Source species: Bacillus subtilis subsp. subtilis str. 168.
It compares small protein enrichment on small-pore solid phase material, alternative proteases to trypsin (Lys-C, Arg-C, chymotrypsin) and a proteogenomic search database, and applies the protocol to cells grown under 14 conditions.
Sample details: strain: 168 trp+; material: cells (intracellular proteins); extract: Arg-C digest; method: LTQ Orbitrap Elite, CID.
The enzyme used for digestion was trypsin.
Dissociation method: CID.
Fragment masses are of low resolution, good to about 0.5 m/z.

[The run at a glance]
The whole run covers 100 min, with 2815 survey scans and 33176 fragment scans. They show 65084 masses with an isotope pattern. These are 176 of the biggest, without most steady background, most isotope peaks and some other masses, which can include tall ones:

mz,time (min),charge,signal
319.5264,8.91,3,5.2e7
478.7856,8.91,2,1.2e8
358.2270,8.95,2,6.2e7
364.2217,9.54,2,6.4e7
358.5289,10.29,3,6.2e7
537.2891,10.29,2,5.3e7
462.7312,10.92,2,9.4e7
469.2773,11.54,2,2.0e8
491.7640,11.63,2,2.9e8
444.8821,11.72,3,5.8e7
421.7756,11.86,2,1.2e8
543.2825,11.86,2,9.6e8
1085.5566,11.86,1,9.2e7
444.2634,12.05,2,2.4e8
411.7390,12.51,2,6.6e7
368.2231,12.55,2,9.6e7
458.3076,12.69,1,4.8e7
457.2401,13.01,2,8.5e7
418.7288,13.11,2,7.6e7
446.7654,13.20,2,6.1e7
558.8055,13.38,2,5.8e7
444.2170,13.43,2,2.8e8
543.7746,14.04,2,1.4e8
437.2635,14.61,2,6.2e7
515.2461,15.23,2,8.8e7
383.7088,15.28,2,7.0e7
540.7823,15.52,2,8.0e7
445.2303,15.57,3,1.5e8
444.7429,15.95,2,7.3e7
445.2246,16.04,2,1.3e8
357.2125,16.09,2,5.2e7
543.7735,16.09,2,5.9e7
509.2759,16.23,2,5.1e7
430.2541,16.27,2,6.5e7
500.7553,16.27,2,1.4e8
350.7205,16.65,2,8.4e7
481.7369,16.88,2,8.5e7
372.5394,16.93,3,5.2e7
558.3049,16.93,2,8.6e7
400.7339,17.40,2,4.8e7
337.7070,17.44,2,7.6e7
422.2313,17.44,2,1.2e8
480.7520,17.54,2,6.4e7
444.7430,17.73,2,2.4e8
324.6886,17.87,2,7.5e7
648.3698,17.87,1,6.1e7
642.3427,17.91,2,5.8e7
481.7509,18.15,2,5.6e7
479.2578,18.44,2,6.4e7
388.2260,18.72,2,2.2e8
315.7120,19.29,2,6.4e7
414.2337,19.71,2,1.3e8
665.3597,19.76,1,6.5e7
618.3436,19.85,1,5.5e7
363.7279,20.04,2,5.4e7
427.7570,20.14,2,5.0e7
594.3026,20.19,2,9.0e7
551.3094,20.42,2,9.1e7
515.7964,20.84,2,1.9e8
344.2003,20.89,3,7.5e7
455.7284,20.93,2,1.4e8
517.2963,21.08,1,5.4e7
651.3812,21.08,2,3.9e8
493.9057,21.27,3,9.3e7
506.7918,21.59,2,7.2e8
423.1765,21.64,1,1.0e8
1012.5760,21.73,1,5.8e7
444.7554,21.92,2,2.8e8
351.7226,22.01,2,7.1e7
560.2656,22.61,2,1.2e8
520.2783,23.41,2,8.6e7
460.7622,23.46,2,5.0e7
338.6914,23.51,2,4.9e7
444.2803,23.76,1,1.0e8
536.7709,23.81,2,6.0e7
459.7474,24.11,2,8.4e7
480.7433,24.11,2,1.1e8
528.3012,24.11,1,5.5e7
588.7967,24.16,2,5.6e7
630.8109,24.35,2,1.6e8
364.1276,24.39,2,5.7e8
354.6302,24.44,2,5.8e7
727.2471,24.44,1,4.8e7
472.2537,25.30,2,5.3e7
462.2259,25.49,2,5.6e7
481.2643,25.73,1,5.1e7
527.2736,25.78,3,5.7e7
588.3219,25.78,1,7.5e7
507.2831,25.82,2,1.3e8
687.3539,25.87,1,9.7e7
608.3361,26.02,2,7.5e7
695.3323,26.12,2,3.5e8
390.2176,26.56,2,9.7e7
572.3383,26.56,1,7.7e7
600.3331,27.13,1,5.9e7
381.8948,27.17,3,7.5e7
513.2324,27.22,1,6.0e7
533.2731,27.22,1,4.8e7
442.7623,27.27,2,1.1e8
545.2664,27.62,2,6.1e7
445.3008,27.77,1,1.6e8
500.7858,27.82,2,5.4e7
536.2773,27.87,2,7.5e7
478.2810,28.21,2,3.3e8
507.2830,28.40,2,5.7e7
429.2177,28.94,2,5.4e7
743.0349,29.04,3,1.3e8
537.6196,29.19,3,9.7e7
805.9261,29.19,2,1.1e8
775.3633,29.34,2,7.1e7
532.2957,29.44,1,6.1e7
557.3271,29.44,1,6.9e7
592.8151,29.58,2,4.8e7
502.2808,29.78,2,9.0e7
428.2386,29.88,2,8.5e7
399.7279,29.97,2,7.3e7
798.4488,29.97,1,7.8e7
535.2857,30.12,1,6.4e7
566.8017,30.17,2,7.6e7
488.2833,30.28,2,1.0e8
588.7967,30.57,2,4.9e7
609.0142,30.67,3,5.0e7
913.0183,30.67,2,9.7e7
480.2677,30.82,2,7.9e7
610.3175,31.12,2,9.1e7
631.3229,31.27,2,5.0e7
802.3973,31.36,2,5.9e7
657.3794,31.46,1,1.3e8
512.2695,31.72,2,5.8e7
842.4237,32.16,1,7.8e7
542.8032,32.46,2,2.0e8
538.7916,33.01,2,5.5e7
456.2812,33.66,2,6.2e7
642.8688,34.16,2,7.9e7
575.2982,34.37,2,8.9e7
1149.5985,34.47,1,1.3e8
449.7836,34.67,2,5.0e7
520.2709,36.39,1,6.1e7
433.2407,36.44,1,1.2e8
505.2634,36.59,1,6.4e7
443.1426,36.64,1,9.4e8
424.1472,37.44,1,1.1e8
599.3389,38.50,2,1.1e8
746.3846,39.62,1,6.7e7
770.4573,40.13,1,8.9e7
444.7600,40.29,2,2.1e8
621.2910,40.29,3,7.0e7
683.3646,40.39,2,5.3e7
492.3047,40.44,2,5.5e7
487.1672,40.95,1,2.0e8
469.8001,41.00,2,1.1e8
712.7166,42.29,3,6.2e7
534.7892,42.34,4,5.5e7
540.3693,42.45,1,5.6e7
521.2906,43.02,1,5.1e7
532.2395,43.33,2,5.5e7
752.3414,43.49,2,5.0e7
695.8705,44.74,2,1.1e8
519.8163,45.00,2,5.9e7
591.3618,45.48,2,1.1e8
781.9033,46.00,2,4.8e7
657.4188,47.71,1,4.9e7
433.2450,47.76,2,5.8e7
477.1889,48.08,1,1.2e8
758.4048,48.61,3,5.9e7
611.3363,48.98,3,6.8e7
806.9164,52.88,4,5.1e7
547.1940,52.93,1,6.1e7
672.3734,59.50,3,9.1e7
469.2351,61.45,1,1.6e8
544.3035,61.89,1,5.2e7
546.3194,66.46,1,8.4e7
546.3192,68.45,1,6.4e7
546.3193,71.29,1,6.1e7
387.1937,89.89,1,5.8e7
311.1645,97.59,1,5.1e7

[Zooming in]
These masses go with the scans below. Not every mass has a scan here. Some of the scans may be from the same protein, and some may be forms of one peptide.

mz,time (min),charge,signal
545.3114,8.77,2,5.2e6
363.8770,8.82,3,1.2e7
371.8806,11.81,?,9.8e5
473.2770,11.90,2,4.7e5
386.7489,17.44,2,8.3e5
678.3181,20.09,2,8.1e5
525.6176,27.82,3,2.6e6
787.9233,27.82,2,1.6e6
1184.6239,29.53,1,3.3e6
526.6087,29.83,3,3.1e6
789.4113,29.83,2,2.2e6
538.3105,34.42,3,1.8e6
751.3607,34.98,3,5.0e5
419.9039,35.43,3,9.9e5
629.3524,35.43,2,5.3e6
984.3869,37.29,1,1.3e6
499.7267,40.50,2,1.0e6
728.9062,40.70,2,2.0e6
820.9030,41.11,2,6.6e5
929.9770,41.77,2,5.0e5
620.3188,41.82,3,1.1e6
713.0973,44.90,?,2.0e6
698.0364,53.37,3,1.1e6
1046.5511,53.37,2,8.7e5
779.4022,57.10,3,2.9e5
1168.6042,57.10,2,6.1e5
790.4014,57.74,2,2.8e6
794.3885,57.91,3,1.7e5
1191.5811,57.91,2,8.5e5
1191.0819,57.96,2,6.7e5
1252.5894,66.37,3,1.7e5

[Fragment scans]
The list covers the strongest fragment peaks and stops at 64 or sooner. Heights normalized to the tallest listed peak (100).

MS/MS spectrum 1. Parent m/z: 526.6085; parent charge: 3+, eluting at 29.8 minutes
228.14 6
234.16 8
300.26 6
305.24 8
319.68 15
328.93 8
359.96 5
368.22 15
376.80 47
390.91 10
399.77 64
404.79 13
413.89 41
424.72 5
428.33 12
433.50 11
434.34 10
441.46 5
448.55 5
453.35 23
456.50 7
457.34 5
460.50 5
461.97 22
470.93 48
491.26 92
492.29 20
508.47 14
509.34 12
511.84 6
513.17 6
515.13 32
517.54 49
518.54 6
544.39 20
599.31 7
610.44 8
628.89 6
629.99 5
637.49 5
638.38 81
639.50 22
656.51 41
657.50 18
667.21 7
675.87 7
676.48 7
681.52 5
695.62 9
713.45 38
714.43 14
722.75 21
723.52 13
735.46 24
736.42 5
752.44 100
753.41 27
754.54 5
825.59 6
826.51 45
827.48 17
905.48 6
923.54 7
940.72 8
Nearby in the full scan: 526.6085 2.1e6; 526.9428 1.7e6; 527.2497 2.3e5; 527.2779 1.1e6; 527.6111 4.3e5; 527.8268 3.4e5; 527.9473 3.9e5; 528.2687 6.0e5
Hits:
  VKGELEGINFGESAK: secure
Ions assigned: y7 (752.44) | y5 (491.26) | y6 (638.38) | b9++ (470.93) | y7++ (376.80) | b8 (826.51) | b8++ (413.89) | b6 (656.51) | b7 (713.45) | y7 isotope (753.41) | y9++ or b9-H2O++ (461.97) | y6 isotope (639.50) | y5 isotope (492.29) | b10++ (544.39) | b6 isotope (657.50) | b8 isotope (827.48) | b7 isotope (714.43) | b8-H2O++ (404.79) | y8++ (433.50) | y3 (305.24) | b6++ (328.93) | y13++ (675.87) | b9-NH3 (923.54) | y9-NH3 (905.48) | b2 (228.14) | b12++ (637.49)

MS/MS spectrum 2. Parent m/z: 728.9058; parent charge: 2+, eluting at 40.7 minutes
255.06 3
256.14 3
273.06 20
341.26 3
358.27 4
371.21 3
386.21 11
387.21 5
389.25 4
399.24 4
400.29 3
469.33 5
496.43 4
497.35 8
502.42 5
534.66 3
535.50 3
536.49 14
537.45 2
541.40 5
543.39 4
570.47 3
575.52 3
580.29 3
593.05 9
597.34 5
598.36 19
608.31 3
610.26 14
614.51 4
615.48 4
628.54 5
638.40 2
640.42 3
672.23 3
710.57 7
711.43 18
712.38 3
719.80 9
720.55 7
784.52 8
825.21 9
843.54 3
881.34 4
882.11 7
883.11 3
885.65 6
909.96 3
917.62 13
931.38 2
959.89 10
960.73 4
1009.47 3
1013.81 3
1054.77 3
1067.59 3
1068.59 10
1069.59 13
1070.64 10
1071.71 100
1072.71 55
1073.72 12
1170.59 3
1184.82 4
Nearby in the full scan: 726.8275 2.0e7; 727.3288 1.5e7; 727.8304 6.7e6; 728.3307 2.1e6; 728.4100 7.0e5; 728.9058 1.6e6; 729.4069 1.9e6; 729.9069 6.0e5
Hits:
  NSAIPMLDLKNIK: secure
Ions assigned: y9 (1071.71) | y9 isotope (1072.71) | b3 (273.06) | y5-NH3 (598.36) | y9++ (536.49) | b4 (386.21) | y10++ (593.05) | precursor-H2O++ (719.80) | y4 (502.42) | y5 (615.48) | a4 (358.27) | y10 (1184.82) | b3-H2O (255.06) | y7 (843.54)

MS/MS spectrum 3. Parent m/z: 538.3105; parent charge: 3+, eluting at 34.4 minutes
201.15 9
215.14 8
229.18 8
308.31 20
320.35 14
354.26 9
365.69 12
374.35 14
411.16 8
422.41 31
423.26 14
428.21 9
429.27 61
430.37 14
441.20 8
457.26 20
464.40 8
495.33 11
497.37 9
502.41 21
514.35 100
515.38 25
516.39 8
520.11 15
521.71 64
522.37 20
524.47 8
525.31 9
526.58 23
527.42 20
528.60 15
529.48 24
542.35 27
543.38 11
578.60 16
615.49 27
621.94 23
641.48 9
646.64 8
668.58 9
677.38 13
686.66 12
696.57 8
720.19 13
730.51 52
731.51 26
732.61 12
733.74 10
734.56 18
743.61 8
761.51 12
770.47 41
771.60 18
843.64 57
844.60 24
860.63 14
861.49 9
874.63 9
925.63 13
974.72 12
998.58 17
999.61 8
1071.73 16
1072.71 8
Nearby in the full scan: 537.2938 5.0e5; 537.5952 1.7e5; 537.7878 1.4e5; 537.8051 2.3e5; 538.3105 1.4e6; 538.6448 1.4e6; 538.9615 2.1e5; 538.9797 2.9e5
Relative to scan 2, this peptide measures about 156.11 Da heavier. Shared peaks include scan 2's y4, y5, y7 and y9. Shifted by that mass: that scan's b3 to 429.27 (b4 here), b4 to 542.35 (b5 here).
Hits:
  RNSAIPMLDLKNIK: secure
Ions assigned: a5 (514.35) | b4 (429.27) | y7 (843.64) | y6 (730.51) | b7 (770.47) | y7++ (422.41) | b5 (542.35) | y5 (615.49) | y6 isotope (731.51) | y7 isotope (844.60) | y4 (502.41) | y5++ (308.31) | b7 isotope (771.60) | b9 (998.58) | y9 (1071.73) | b4 isotope (430.37) | b6++ (320.35) | y3 (374.35) | b12++ (677.38) | y8 (974.72) | b5 isotope (543.38) | b12-H2O++ (668.58) | b5-NH3 (525.31) | y9 isotope (1072.71) | b5-H2O (524.47) | b4++ (215.14) | b9 isotope (999.61) | b4-H2O (411.16)

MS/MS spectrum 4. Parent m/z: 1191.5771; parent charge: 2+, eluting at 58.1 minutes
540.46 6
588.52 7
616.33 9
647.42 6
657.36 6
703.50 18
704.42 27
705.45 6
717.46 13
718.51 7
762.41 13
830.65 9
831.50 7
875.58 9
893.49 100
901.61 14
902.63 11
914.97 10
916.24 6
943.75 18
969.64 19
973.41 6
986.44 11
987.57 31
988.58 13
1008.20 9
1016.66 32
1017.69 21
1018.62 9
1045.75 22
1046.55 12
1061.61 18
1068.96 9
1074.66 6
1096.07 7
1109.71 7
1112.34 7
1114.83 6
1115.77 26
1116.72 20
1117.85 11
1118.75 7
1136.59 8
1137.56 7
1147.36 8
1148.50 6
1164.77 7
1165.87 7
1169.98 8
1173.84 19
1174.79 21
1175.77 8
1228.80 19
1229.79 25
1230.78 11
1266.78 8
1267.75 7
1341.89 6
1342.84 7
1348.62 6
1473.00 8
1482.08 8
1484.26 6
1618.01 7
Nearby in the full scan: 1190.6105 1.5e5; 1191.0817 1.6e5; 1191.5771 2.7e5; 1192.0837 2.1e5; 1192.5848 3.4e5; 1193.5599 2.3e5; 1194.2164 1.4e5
Hits:
  YEGFGPN(+0.98)GSMIIVDALTNNVNR: favoured
Ions assigned: b9-NH3 (893.49) | y9 (1016.66) | y10 (1115.77) | y20++ (1045.75) | y9 isotope (1017.69) | y10 isotope (1116.72) | y11 (1228.80) | y18++ (943.75) | y8 (901.61) | y6 (717.46) | y7 (830.65) | y5 (616.33) | y19-H2O++ (1008.20) | y13 (1473.00) | b11-H2O (1136.59) | y6 isotope (718.51) | y12 (1341.89) | b13-H2O (1348.62)

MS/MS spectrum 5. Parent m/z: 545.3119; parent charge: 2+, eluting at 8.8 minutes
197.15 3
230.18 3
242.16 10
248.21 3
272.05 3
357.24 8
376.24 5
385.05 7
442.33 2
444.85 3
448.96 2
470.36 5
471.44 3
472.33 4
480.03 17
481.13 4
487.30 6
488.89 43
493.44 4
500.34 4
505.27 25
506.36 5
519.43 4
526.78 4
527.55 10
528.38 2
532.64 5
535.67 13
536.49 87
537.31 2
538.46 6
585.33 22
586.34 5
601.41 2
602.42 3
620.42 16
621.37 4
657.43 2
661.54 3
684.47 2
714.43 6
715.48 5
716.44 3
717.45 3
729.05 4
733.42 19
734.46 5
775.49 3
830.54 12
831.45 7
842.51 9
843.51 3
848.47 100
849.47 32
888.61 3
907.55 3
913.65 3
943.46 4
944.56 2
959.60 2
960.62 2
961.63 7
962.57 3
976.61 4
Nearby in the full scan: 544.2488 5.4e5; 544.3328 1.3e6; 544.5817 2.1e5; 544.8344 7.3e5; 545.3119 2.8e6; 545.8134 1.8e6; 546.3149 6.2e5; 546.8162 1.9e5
Hits:
  IKDIDEKTK: secure
Ions assigned: y7 (848.47) | precursor-H2O++ (536.49) | y8++ (488.89) | y7 isotope (849.47) | y4 (505.27) | b5 (585.33) | y6 (733.42) | y8-H2O++ (480.03) | y5 (620.42) | y7-H2O (830.54) | b2 (242.16) | b7 (842.51) | b3 (357.24) | y4-H2O (487.30) | b6 (714.43) | b4 (470.36) | b5 isotope (586.34) | y6 isotope (734.46) | y4 isotope (506.36) | y3 (376.24) | b8 (943.46) | y5 isotope (621.37) | y8 (976.61) | y5-H2O (602.42) | y2 (248.21) | y2-H2O (230.18) | b7 isotope (843.51) | y8-NH3 (959.60) | a4 (442.33) | b8 isotope (944.56)

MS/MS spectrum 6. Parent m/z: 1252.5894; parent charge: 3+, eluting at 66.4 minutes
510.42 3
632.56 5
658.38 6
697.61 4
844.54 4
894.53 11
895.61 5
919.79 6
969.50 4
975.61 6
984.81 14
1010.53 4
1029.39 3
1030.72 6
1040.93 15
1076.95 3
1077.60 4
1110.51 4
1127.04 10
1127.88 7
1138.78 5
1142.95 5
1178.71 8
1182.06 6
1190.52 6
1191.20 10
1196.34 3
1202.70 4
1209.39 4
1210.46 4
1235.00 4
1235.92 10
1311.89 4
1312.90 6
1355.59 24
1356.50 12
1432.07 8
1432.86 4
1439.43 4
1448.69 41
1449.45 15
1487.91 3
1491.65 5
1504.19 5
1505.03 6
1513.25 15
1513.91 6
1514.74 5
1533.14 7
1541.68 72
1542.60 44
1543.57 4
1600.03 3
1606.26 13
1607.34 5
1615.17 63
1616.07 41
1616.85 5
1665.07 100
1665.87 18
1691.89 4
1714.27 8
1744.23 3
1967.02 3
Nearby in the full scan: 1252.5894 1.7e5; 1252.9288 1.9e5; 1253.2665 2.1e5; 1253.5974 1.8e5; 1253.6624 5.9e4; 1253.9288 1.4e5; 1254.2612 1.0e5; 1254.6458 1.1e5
Hits:
  GNTGVVFGEWSEIQTAIEENQSKIEDYVVENDR: probable
Ions assigned: y26++ (1541.68) | y27++ (1615.17) | y23++ (1355.59) | y17++ (1040.93) | y7 (894.53) | y20++ (1190.52) | b7-NH3 (658.38) | y22++ (1311.89) | y16 (1967.02) | b10-H2O (1029.39)

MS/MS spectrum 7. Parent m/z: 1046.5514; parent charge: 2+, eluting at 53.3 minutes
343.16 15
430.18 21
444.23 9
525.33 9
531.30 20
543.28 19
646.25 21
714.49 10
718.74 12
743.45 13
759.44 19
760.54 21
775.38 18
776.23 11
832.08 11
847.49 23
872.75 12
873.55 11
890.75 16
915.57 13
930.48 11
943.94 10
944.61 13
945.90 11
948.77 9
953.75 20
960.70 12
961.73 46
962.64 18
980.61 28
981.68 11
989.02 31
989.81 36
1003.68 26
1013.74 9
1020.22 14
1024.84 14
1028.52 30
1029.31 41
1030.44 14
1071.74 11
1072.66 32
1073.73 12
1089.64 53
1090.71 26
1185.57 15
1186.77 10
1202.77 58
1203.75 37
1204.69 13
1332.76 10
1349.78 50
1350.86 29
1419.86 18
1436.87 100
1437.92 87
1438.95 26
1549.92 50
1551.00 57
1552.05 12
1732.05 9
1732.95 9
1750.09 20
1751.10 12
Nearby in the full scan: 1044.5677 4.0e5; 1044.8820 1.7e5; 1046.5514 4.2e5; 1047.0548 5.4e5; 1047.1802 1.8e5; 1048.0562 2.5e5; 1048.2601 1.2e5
Hits:
  DANEIISFIQNSTKSTPVK: secure
Ions assigned: y13 (1436.87) | y13 isotope (1437.92) | y11 (1202.77) | y14 isotope (1551.00) | y10 (1089.64) | y12 (1349.78) | y14 (1549.92) | y9 (961.73) | y11 isotope (1203.75) | y10-NH3 (1072.66) | y18++ (989.02) | y12 isotope (1350.86) | b9 (1003.68) | y10 isotope (1090.71) | y8 (847.49) | y7 (760.54) | b4 (430.18) | y17++ (953.75) | y5 (531.30) | b5 (543.28) | y9 isotope (962.64) | y3 (343.16) | y17-H2O++ or y9-NH3 (944.61) | b7 (743.45) | y10-NH3 isotope (1073.73) | y15++ (832.08) | b12 or y12-NH3 (1332.76) | y4 (444.23) | b5-H2O (525.33)

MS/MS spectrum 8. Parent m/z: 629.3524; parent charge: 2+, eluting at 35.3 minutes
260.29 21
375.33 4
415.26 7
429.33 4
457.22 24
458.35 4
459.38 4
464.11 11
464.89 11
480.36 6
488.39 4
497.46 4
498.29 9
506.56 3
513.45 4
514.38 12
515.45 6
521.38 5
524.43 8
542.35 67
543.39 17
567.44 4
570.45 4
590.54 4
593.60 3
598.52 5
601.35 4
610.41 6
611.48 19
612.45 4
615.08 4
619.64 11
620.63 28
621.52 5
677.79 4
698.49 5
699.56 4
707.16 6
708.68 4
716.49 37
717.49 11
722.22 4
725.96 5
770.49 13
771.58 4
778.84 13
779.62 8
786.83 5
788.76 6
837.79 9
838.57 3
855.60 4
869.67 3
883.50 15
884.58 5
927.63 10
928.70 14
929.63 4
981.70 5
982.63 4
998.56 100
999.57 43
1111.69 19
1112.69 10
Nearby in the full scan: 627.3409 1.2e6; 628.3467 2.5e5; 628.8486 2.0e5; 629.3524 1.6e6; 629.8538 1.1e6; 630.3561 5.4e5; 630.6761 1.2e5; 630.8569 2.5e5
Relative to scan 3, this peptide measures about 355.22 Da lighter. Recurring here: scan 3's b4, b5, b7 and b9. Shifted by that mass: that scan's y5 to 260.29 (y2 here), y6 to 375.33 (y3 here), y7 to 488.39 (y4 here), y9 to 716.49 (y6 here).
Hits:
  RNSAIPMLDLK: secure
Ions assigned: b9 (998.56) | b5 (542.35) | b9 isotope (999.57) | y6 (716.49) | precursor-H2O++ (620.63) | y2 (260.29) | b10 (1111.69) | a6 (611.48) | b5 isotope (543.39) | b8 (883.50) | b7 (770.49) | a5 (514.38) | y6 isotope (717.49) | b10 isotope (1112.69) | b5-H2O (524.43) | b8 isotope (884.58) | y6-H2O (698.49) | y3 (375.33) | a8 (855.60) | y4 (488.39) | b7 isotope (771.58) | b4 (429.33) | y5-H2O (601.35)

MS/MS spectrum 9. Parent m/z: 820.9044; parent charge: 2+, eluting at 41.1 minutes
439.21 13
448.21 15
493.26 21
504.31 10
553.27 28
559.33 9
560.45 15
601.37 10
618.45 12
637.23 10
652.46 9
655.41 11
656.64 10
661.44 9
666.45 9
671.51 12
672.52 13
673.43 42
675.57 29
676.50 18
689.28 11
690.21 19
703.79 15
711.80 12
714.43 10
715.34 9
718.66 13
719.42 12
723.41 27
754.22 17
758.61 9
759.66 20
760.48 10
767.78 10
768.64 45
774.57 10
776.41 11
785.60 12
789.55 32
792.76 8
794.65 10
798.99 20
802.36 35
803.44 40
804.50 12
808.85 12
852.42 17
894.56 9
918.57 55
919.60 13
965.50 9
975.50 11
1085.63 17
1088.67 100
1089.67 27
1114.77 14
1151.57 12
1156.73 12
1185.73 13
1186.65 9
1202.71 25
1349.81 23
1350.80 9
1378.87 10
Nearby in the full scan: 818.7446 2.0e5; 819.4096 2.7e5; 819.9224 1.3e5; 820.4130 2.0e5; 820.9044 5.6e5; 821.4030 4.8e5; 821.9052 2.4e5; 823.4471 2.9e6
Hits:
  VYVKGELEGINFGES: secure
Ions assigned: b10 (1088.67) | b8 (918.57) | b14++ (768.64) | b7 (789.55) | y5 (553.27) | y7 (723.41) | b10 isotope (1089.67) | b11 (1202.71) | b12 (1349.81) | y8 (852.42) | b8 isotope (919.60) | b11-NH3 (1185.73) | y4 (439.21) | y11 (1151.57) | b9 (975.50) | y6 (666.45) | b12 isotope (1350.80) | b11-NH3 isotope (1186.65) | y9 (965.50)

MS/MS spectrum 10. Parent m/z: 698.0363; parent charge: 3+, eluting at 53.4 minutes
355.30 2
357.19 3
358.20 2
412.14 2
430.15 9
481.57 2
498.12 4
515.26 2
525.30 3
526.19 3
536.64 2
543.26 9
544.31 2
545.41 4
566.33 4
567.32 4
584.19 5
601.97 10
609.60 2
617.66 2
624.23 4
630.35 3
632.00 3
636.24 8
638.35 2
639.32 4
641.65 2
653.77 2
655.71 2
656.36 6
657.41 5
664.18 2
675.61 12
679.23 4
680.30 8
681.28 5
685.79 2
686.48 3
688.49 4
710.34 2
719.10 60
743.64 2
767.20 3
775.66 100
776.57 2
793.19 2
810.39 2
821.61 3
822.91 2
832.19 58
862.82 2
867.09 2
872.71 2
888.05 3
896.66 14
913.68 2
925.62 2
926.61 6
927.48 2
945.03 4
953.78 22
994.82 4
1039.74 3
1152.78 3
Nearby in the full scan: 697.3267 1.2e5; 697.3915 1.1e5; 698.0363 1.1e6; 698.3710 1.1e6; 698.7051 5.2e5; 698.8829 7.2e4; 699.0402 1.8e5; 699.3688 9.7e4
Same neutral mass as scan 7, in a different charge state and at about the same time. The peaks in common include scan 7's b4, b5, y15++ and y17++.
Hits:
  DANEIISFIQNSTKSTPVK: secure
Ions assigned: y14++ (775.66) | y13++ (719.10) | y15++ (832.19) | y17++ (953.78) | y16++ (896.66) | y12++ (675.61) | y11++ (601.97) | b5 (543.26) | b4 (430.15) | y17+++ (636.24) | b6 (656.36) | b6-NH3 (639.32) | b10++ (566.33) | y10++ (545.41) | b5-NH3 (526.19) | b5-H2O (525.30) | y9++ (481.57) | b5 isotope (544.31)

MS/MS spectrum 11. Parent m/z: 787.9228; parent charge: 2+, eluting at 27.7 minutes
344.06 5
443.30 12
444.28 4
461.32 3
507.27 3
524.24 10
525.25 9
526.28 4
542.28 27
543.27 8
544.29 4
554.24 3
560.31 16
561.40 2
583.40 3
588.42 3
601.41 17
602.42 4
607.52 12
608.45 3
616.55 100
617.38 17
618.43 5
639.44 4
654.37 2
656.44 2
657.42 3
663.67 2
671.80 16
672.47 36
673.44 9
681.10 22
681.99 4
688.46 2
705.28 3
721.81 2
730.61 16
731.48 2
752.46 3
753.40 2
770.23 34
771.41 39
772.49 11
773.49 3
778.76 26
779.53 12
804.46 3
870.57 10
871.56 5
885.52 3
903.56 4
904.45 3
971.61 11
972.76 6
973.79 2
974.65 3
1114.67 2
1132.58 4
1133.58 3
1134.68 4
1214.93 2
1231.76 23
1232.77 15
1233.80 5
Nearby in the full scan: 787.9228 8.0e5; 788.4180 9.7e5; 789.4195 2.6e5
Hits:
  DVEPYTVVAGTPAKK: secure
Ions assigned: y12++ (616.55) | y8 (771.41) | y7 (672.47) | precursor-H2O++ (778.76) | y12 (1231.76) | y13++ (681.10) | y6 (601.41) | y14++ (730.61) | y12 isotope (1232.77) | y12-H2O++ (607.52) | y4 (443.30) | y10 (971.61) | y8 isotope (772.49) | y9 (870.57) | y7 isotope (673.44) | y10 isotope (972.76) | b3 (344.06) | y9 isotope (871.56) | y11 (1134.68) | b8 (903.56) | y4 isotope (444.28) | b11 (1132.58) | y6 isotope (602.42) | b9 (974.65) | b6 (705.28) | b7 (804.46) | y6-H2O (583.40) | b11 isotope (1133.58) | b8-H2O (885.52) | b8 isotope (904.45) | y7-H2O (654.37)

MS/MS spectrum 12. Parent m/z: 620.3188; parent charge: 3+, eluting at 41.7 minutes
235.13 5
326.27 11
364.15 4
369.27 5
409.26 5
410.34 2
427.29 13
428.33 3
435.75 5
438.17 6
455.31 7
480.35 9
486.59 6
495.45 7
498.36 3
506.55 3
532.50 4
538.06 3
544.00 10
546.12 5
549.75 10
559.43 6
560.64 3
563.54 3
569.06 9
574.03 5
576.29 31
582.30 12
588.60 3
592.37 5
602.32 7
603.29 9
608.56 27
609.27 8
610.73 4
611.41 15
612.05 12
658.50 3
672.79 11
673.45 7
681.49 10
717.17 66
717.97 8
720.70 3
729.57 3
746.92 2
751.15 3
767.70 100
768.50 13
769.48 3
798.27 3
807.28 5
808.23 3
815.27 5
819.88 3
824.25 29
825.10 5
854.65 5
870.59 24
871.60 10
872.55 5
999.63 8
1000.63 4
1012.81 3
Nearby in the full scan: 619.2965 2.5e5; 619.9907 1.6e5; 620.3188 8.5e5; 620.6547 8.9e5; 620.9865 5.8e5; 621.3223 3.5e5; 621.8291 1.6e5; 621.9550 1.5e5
Hits:
  DPLTAQPHEPDVSALIR: probable
Ions assigned: y14++ (767.70) | y13++ (717.17) | y16-H2O+++ (576.29) | y15++ (824.25) | y11-H2O++ or b6-H2O (608.56) | y8 (870.59) | b4 (427.29) | y16+++ (582.30) | b3 (326.27) | y12++ (681.49) | b10++ (544.00) | y15+++ (549.75) | y8 isotope (871.60) | b5-H2O (480.35) | y10++ (569.06) | y9 (999.63) | b9++ (495.45) | y5 (559.43) | b4-H2O (409.26) | y9 isotope (1000.63) | b5 (498.36) | y6 (658.50) | b4 isotope (428.33)

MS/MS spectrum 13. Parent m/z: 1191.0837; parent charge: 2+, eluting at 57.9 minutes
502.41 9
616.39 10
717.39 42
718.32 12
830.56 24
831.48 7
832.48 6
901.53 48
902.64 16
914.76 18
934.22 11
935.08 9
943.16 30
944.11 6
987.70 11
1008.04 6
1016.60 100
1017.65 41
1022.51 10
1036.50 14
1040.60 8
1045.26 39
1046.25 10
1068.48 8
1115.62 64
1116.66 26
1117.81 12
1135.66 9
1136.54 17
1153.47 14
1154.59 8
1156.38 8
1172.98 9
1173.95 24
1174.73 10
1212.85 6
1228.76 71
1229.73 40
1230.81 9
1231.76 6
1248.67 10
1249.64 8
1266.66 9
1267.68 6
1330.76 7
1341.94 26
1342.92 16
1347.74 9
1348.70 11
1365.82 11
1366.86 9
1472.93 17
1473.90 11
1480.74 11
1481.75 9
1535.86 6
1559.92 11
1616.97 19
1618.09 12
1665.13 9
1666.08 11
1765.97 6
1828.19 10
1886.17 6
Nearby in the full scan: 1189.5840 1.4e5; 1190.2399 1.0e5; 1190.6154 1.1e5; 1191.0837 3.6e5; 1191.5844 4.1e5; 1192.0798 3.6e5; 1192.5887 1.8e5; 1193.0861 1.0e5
Hits:
  YEGFGPNGSMIIVDALTNNVNR: secure
Ions assigned: y9 (1016.60) | y11 (1228.76) | y10 (1115.62) | y8 (901.53) | y6 (717.39) | y9 isotope (1017.65) | y11 isotope (1229.73) | y20++ (1045.26) | y18++ (943.16) | y10 isotope (1116.66) | y12 (1341.94) | y7 (830.56) | y15 (1616.97) | y17++ (914.76) | y13 (1472.93) | b11-NH3 (1136.54) | y8 isotope (902.64) | y12 isotope (1342.92) | b11 (1153.47) | y6 isotope (718.32) | y15 isotope (1618.09) | y18-H2O++ (934.22) | y14 (1559.92) | b13 (1365.82) | y13 isotope (1473.90) | b13-NH3 (1348.70) | b14 (1480.74) | b12-H2O (1248.67) | b10-H2O (1022.51) | y5 (616.39) | y4 (502.41) | b14 isotope (1481.75) | b13-H2O (1347.74) | b12 (1266.66) | b13 isotope (1366.86) | b11-H2O (1135.66) | b10 (1040.60) | b11 isotope (1154.59) | y7 isotope (831.48) | b17 (1765.97) | b12 isotope (1267.68)

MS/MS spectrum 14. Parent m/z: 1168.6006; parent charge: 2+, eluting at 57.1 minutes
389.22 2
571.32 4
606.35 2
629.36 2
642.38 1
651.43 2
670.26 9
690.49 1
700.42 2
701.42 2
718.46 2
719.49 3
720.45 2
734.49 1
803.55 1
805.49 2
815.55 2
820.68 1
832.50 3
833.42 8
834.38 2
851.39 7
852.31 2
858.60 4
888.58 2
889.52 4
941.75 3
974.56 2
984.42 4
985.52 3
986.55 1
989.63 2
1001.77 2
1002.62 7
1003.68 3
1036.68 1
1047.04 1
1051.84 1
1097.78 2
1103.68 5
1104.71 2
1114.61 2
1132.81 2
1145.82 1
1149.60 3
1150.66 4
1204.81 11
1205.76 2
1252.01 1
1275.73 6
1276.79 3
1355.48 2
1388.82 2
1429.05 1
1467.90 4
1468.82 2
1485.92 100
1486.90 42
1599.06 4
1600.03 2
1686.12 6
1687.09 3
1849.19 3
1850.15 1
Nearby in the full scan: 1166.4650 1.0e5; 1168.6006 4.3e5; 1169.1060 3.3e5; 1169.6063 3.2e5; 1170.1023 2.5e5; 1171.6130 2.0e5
Hits:
  LC(+57.02)DVYSIPLATNMGTAEILVR: secure
Ions assigned: y14 (1485.92) | y14 isotope (1486.90) | y11 (1204.81) | b7-H2O (833.42) | b7 (851.39) | y16 (1686.12) | y12 (1275.73) | y10 (1103.68) | y14-H2O (1467.90) | y15 (1599.06) | y8 (858.60) | y12 isotope (1276.79) | y16 isotope (1687.09) | y17 (1849.19) | y15 isotope (1600.03) | b7-H2O isotope (834.38) | b10 (1132.81) | y9 (989.63) | b7 isotope (852.31) | y17 isotope (1850.15)

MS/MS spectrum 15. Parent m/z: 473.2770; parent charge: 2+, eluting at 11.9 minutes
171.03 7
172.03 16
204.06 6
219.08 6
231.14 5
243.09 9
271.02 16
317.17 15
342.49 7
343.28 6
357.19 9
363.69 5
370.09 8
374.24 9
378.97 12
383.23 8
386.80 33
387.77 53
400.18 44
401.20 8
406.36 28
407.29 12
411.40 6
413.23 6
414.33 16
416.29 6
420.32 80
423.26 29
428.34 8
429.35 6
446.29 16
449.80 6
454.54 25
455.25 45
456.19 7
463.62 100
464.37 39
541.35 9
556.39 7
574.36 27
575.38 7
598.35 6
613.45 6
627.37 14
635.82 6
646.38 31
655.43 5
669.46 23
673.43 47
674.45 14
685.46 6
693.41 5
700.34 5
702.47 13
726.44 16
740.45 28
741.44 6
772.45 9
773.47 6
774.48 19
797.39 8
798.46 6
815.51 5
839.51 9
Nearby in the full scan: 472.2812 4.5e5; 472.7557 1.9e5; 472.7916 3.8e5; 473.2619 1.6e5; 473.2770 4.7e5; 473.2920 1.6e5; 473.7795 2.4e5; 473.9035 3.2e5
Hits: unknown

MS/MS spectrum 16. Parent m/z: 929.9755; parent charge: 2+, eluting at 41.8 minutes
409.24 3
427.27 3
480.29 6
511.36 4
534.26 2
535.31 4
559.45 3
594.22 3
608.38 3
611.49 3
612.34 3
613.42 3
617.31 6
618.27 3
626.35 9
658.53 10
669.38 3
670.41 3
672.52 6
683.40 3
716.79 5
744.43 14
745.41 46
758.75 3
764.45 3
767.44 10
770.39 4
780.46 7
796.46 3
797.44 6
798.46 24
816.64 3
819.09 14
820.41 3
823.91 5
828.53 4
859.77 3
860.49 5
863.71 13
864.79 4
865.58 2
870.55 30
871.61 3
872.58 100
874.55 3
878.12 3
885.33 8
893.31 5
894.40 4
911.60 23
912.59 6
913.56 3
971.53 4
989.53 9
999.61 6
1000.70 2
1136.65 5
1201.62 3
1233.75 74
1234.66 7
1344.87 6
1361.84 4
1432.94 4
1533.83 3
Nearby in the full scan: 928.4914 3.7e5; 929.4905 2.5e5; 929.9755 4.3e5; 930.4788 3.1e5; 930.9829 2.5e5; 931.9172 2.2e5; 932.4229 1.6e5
Same neutral mass as scan 12, in a different charge state and at about the same time. Shared peaks include that scan's b4, y5, y6, y8, y9 and y14++.
Hits:
  DPLTAQPHEPDVSALIR: probable
Ions assigned: y16++ (872.58) | y11 (1233.75) | y8 (870.55) | y16-H2O++ (863.71) | y14++ (767.44) | y6 (658.53) | b9 (989.53) | b6 (626.35) | y11 isotope (1234.66) | y9 (999.61) | b5-H2O (480.29) | y10 (1136.65) | b8 (860.49) | y12 (1361.84) | y13 (1432.94) | b9-H2O (971.53) | b4-H2O (409.24) | b4 (427.27) | y8 isotope (871.61) | b11 (1201.62) | y14 (1533.83) | b6-H2O (608.38) | y5 (559.45) | y9 isotope (1000.70)

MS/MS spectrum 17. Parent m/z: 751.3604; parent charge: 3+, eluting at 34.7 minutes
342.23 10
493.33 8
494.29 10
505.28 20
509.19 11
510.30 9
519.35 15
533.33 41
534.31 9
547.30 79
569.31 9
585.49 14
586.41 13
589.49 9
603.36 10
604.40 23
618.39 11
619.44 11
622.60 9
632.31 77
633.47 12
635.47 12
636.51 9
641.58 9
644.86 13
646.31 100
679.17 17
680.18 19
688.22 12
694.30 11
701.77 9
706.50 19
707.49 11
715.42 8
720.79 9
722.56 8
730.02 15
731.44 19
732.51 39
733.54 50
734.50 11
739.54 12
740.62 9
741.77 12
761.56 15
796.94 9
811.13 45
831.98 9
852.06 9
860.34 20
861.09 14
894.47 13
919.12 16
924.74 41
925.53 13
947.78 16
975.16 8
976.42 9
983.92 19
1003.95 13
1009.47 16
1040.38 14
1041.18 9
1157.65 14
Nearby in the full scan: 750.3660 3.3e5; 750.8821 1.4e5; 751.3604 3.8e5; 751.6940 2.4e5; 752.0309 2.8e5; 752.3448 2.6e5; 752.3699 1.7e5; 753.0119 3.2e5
Hits:
  TAIEENQSKIEDYVVENDR: secure
Ions assigned: y5 (632.31) | b14++ (811.13) | b16++ (924.74) | y4 (533.33) | b12++ (680.18) | y6 (731.44) | y16++ (983.92) | y8 (1009.47) | b13++ (761.56) | y7 (894.47) | y5 isotope (633.47) | b11++ (622.60) | y4 isotope (534.31)

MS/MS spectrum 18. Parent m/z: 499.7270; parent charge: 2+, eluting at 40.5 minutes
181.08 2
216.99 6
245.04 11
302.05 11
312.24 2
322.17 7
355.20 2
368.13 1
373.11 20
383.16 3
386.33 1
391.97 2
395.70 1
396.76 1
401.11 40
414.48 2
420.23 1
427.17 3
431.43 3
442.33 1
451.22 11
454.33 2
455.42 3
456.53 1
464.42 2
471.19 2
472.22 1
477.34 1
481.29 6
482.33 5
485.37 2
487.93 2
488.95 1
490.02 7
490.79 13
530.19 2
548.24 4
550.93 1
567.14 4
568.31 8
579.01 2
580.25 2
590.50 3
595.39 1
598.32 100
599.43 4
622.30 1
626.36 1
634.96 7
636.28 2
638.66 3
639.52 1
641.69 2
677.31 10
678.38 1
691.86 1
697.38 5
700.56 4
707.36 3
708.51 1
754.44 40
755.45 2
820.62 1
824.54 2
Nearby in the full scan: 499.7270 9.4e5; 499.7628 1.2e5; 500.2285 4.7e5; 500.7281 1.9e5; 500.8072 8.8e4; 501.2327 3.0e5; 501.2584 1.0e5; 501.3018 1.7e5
Hits:
  DEGVFEFR: secure
Ions assigned: y4 (598.32) | y6 (754.44) | b4 (401.11) | a4 (373.11) | precursor-H2O++ (490.79) | y3 (451.22) | b2 (245.04) | b3 (302.05) | b6 (677.31) | y2 (322.17) | a2 (216.99) | y5 (697.38) | b5 (548.24) | y4 isotope (599.43) | b4-H2O (383.16) | y6 isotope (755.45) | b6 isotope (678.38)

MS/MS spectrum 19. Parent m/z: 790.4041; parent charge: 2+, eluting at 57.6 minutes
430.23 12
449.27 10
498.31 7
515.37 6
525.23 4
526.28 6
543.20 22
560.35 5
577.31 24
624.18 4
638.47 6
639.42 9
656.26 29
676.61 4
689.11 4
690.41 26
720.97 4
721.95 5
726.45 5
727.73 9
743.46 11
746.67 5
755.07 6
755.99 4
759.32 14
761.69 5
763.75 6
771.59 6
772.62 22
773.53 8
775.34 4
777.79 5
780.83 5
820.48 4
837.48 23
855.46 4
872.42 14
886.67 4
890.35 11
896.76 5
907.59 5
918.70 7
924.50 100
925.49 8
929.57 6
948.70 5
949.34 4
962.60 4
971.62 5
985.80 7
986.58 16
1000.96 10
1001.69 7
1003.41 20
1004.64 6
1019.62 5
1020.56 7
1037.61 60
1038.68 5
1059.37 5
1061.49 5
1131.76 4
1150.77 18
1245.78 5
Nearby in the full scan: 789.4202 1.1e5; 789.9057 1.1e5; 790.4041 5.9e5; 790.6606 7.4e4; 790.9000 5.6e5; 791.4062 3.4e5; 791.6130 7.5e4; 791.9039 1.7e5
Relative to scan 10, this peptide measures about 512.29 Da lighter. Shared peaks include scan 10's b4, b5 and b6.
Hits:
  DANEIISFIQNSTK: secure
Ions assigned: y8 (924.50) | y9 (1037.61) | b6 (656.26) | y6 (690.41) | y5 (577.31) | y7 (837.48) | b5 (543.20) | b9 (1003.41) | y10 (1150.77) | b9-NH3 (986.58) | b8-H2O (872.42) | b4 (430.23) | b8 (890.35) | b7 (743.46) | y4 (449.27) | b6-NH3 (639.42) | y8 isotope (925.49) | y9-NH3 (1020.56) | b5-NH3 (526.28) | b6-H2O (638.47) | a5 (515.37) | y9-H2O (1019.62) | y9 isotope (1038.68) | b7-NH3 (726.45) | y5-NH3 (560.35) | b11 (1245.78) | y7-NH3 (820.48) | b5-H2O (525.23)

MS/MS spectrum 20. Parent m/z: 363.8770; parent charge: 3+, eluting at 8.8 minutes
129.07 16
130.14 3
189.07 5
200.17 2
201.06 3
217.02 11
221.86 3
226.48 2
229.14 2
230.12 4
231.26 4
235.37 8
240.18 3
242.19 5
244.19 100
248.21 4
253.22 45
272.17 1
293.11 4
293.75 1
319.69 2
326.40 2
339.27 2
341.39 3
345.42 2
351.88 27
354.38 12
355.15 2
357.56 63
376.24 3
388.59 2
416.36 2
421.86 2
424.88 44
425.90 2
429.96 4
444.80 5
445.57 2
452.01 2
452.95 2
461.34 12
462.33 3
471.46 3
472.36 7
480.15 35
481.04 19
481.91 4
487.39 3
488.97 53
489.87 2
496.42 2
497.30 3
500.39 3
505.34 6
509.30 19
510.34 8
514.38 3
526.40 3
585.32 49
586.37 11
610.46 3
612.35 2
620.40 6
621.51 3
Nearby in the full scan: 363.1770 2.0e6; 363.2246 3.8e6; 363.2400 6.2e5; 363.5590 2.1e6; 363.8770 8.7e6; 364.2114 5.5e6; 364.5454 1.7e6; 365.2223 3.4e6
Same neutral mass as scan 5, at another charge and at about the same time. Shared peaks include scan 5's b2, b5, y2, y3, y4, y5 and y8++.
Hits:
  IKDIDEKTK: secure
Ions assigned: y4-H2O++ (244.19) | y8++ (488.97) | b5 (585.32) | y4++ (253.22) | y7++ (424.88) | y1-H2O (129.07) | b5 isotope (586.37) | b8++ (472.36) | y5 (620.40) | y4 (505.34) | b2 (242.19) | y2 (248.21) | y3 (376.24) | y5 isotope (621.51) | b3-H2O (339.27)

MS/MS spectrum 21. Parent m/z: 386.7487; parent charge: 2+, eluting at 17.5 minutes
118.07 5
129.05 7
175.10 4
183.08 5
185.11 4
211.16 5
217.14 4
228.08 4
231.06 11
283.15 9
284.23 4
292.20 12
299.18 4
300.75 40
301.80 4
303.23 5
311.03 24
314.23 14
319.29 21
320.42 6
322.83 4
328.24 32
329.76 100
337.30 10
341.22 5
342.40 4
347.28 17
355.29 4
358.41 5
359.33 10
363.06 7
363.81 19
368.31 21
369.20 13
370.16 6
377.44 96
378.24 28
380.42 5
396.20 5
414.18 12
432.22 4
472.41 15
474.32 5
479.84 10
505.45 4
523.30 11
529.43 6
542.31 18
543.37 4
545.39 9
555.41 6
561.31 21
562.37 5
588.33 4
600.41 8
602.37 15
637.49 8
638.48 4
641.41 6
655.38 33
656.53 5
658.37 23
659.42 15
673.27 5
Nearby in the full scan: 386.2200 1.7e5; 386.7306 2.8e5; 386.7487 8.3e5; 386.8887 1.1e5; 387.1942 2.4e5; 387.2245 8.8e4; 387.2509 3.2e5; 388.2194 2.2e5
Hits:
  KTAIQIV: secure
Ions assigned: precursor-H2O++ (377.44) | b6 (655.38) | b6++ (328.24) | b5 (542.31) | b4 (414.18) | y2 (231.06) | b3-H2O (283.15) | b6 isotope (656.53) | b4-H2O (396.20) | y3-H2O (341.22) | y1 (118.07)

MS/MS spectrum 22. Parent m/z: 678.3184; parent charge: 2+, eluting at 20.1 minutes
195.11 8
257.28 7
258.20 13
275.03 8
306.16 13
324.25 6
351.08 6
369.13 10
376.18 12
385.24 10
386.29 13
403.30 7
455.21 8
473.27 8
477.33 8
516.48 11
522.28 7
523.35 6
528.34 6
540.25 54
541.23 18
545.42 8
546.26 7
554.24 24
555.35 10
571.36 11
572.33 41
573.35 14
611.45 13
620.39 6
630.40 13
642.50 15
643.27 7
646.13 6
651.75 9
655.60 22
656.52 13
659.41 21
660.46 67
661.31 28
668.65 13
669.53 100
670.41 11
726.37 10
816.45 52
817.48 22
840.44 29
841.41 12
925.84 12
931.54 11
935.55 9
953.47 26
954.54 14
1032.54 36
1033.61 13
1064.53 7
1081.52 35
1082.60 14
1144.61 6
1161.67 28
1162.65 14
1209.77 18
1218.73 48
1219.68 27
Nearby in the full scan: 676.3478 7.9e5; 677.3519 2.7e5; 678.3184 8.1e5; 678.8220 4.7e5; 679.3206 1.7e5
Hits:
  HGETDWNLQQK: secure
Ions assigned: precursor-H2O++ (669.53) | b5 (540.25) | y6 (816.45) | y10 (1218.73) | y9-H2O++ (572.33) | y8 (1032.54) | b9 (1081.52) | b7 (840.44) | y9 (1161.67) | y10 isotope (1219.68) | b8 (953.47) | y6 isotope (817.48) | b5 isotope (541.23) | b8 isotope (954.54) | b9 isotope (1082.60) | y9 isotope (1162.65) | y8 isotope (1033.61) | y2-NH3 (258.20) | y3-NH3 (386.29) | b3-H2O (306.16) | y5 (630.40) | b7 isotope (841.41) | y7 (931.54) | y4 (516.48) | b6 (726.37) | y3-H2O (385.24) | b8-H2O (935.55) | b2 (195.11) | b8++ (477.33) | y3 (403.30) | b9-NH3 (1064.53) | b5-H2O (522.28) | y2-H2O (257.28) | y9-NH3 (1144.61) | b3 (324.25)

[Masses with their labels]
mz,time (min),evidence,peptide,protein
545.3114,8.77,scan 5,IKDIDEKTK,dapH
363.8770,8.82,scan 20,IKDIDEKTK,dapH
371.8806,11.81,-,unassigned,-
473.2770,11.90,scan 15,unassigned,-
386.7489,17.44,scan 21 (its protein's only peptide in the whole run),KTAIQIV,Uncharacterized protein (A0A8I1WC87) (rests on one peptide)
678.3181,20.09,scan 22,HGETDWNLQQK,phoE
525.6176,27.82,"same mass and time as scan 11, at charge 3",DVEPYTVVAGTPAKK,dapH
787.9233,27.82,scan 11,DVEPYTVVAGTPAKK,dapH
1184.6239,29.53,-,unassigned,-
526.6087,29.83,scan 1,VKGELEGINFGESAK,dapH
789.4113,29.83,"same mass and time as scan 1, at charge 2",VKGELEGINFGESAK,dapH
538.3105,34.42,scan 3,RNSAIPMLDLKNIK,dapH
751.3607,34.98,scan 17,TAIEENQSKIEDYVVENDR,dapH
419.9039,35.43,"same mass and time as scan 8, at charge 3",RNSAIPMLDLK,dapH
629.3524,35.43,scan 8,RNSAIPMLDLK,dapH
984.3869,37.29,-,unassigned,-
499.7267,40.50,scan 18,DEGVFEFR,mgsA
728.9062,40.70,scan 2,NSAIPMLDLKNIK,dapH
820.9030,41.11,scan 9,VYVKGELEGINFGES,dapH
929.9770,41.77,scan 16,DPLTAQPHEPDVSALIR,mgsA
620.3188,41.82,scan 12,DPLTAQPHEPDVSALIR,mgsA
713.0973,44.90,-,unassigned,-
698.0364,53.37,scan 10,DANEIISFIQNSTKSTPVK,dapH
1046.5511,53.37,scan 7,DANEIISFIQNSTKSTPVK,dapH
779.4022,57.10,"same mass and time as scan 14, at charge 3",LC(+57.02)DVYSIPLATNMGTAEILVR,mgsA
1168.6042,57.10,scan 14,LC(+57.02)DVYSIPLATNMGTAEILVR,mgsA
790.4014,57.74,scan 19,DANEIISFIQNSTK,dapH
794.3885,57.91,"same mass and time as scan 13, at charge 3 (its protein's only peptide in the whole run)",YEGFGPNGSMIIVDALTNNVNR,yeeI (rests on one peptide)
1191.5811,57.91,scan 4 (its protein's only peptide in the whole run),YEGFGPN(+0.98)GSMIIVDALTNNVNR (uncertain),"yeeI, if the peptide is right (rests on one peptide)"
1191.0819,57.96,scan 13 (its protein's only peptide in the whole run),YEGFGPNGSMIIVDALTNNVNR,yeeI (rests on one peptide)
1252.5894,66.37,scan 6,GNTGVVFGEWSEIQTAIEENQSKIEDYVVENDR,dapH

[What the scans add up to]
- Scans 1, 2, 3, 5, 6, 7, 8, 9, 10, 11, 17, 19 and 20: 11 peptides of 2,3,4,5-tetrahydropyridine-2,6-dicarboxylate N-acetyltransferase (dapH, O34981). These scans cover residues 5-40, 45-91 and 201-224 of its 236 residues.
- Scans 12, 14, 16 and 18: 3 peptides of Methylglyoxal synthase (mgsA, P42980). These scans cover residues 80-117 and 120-127 of its 137 residues.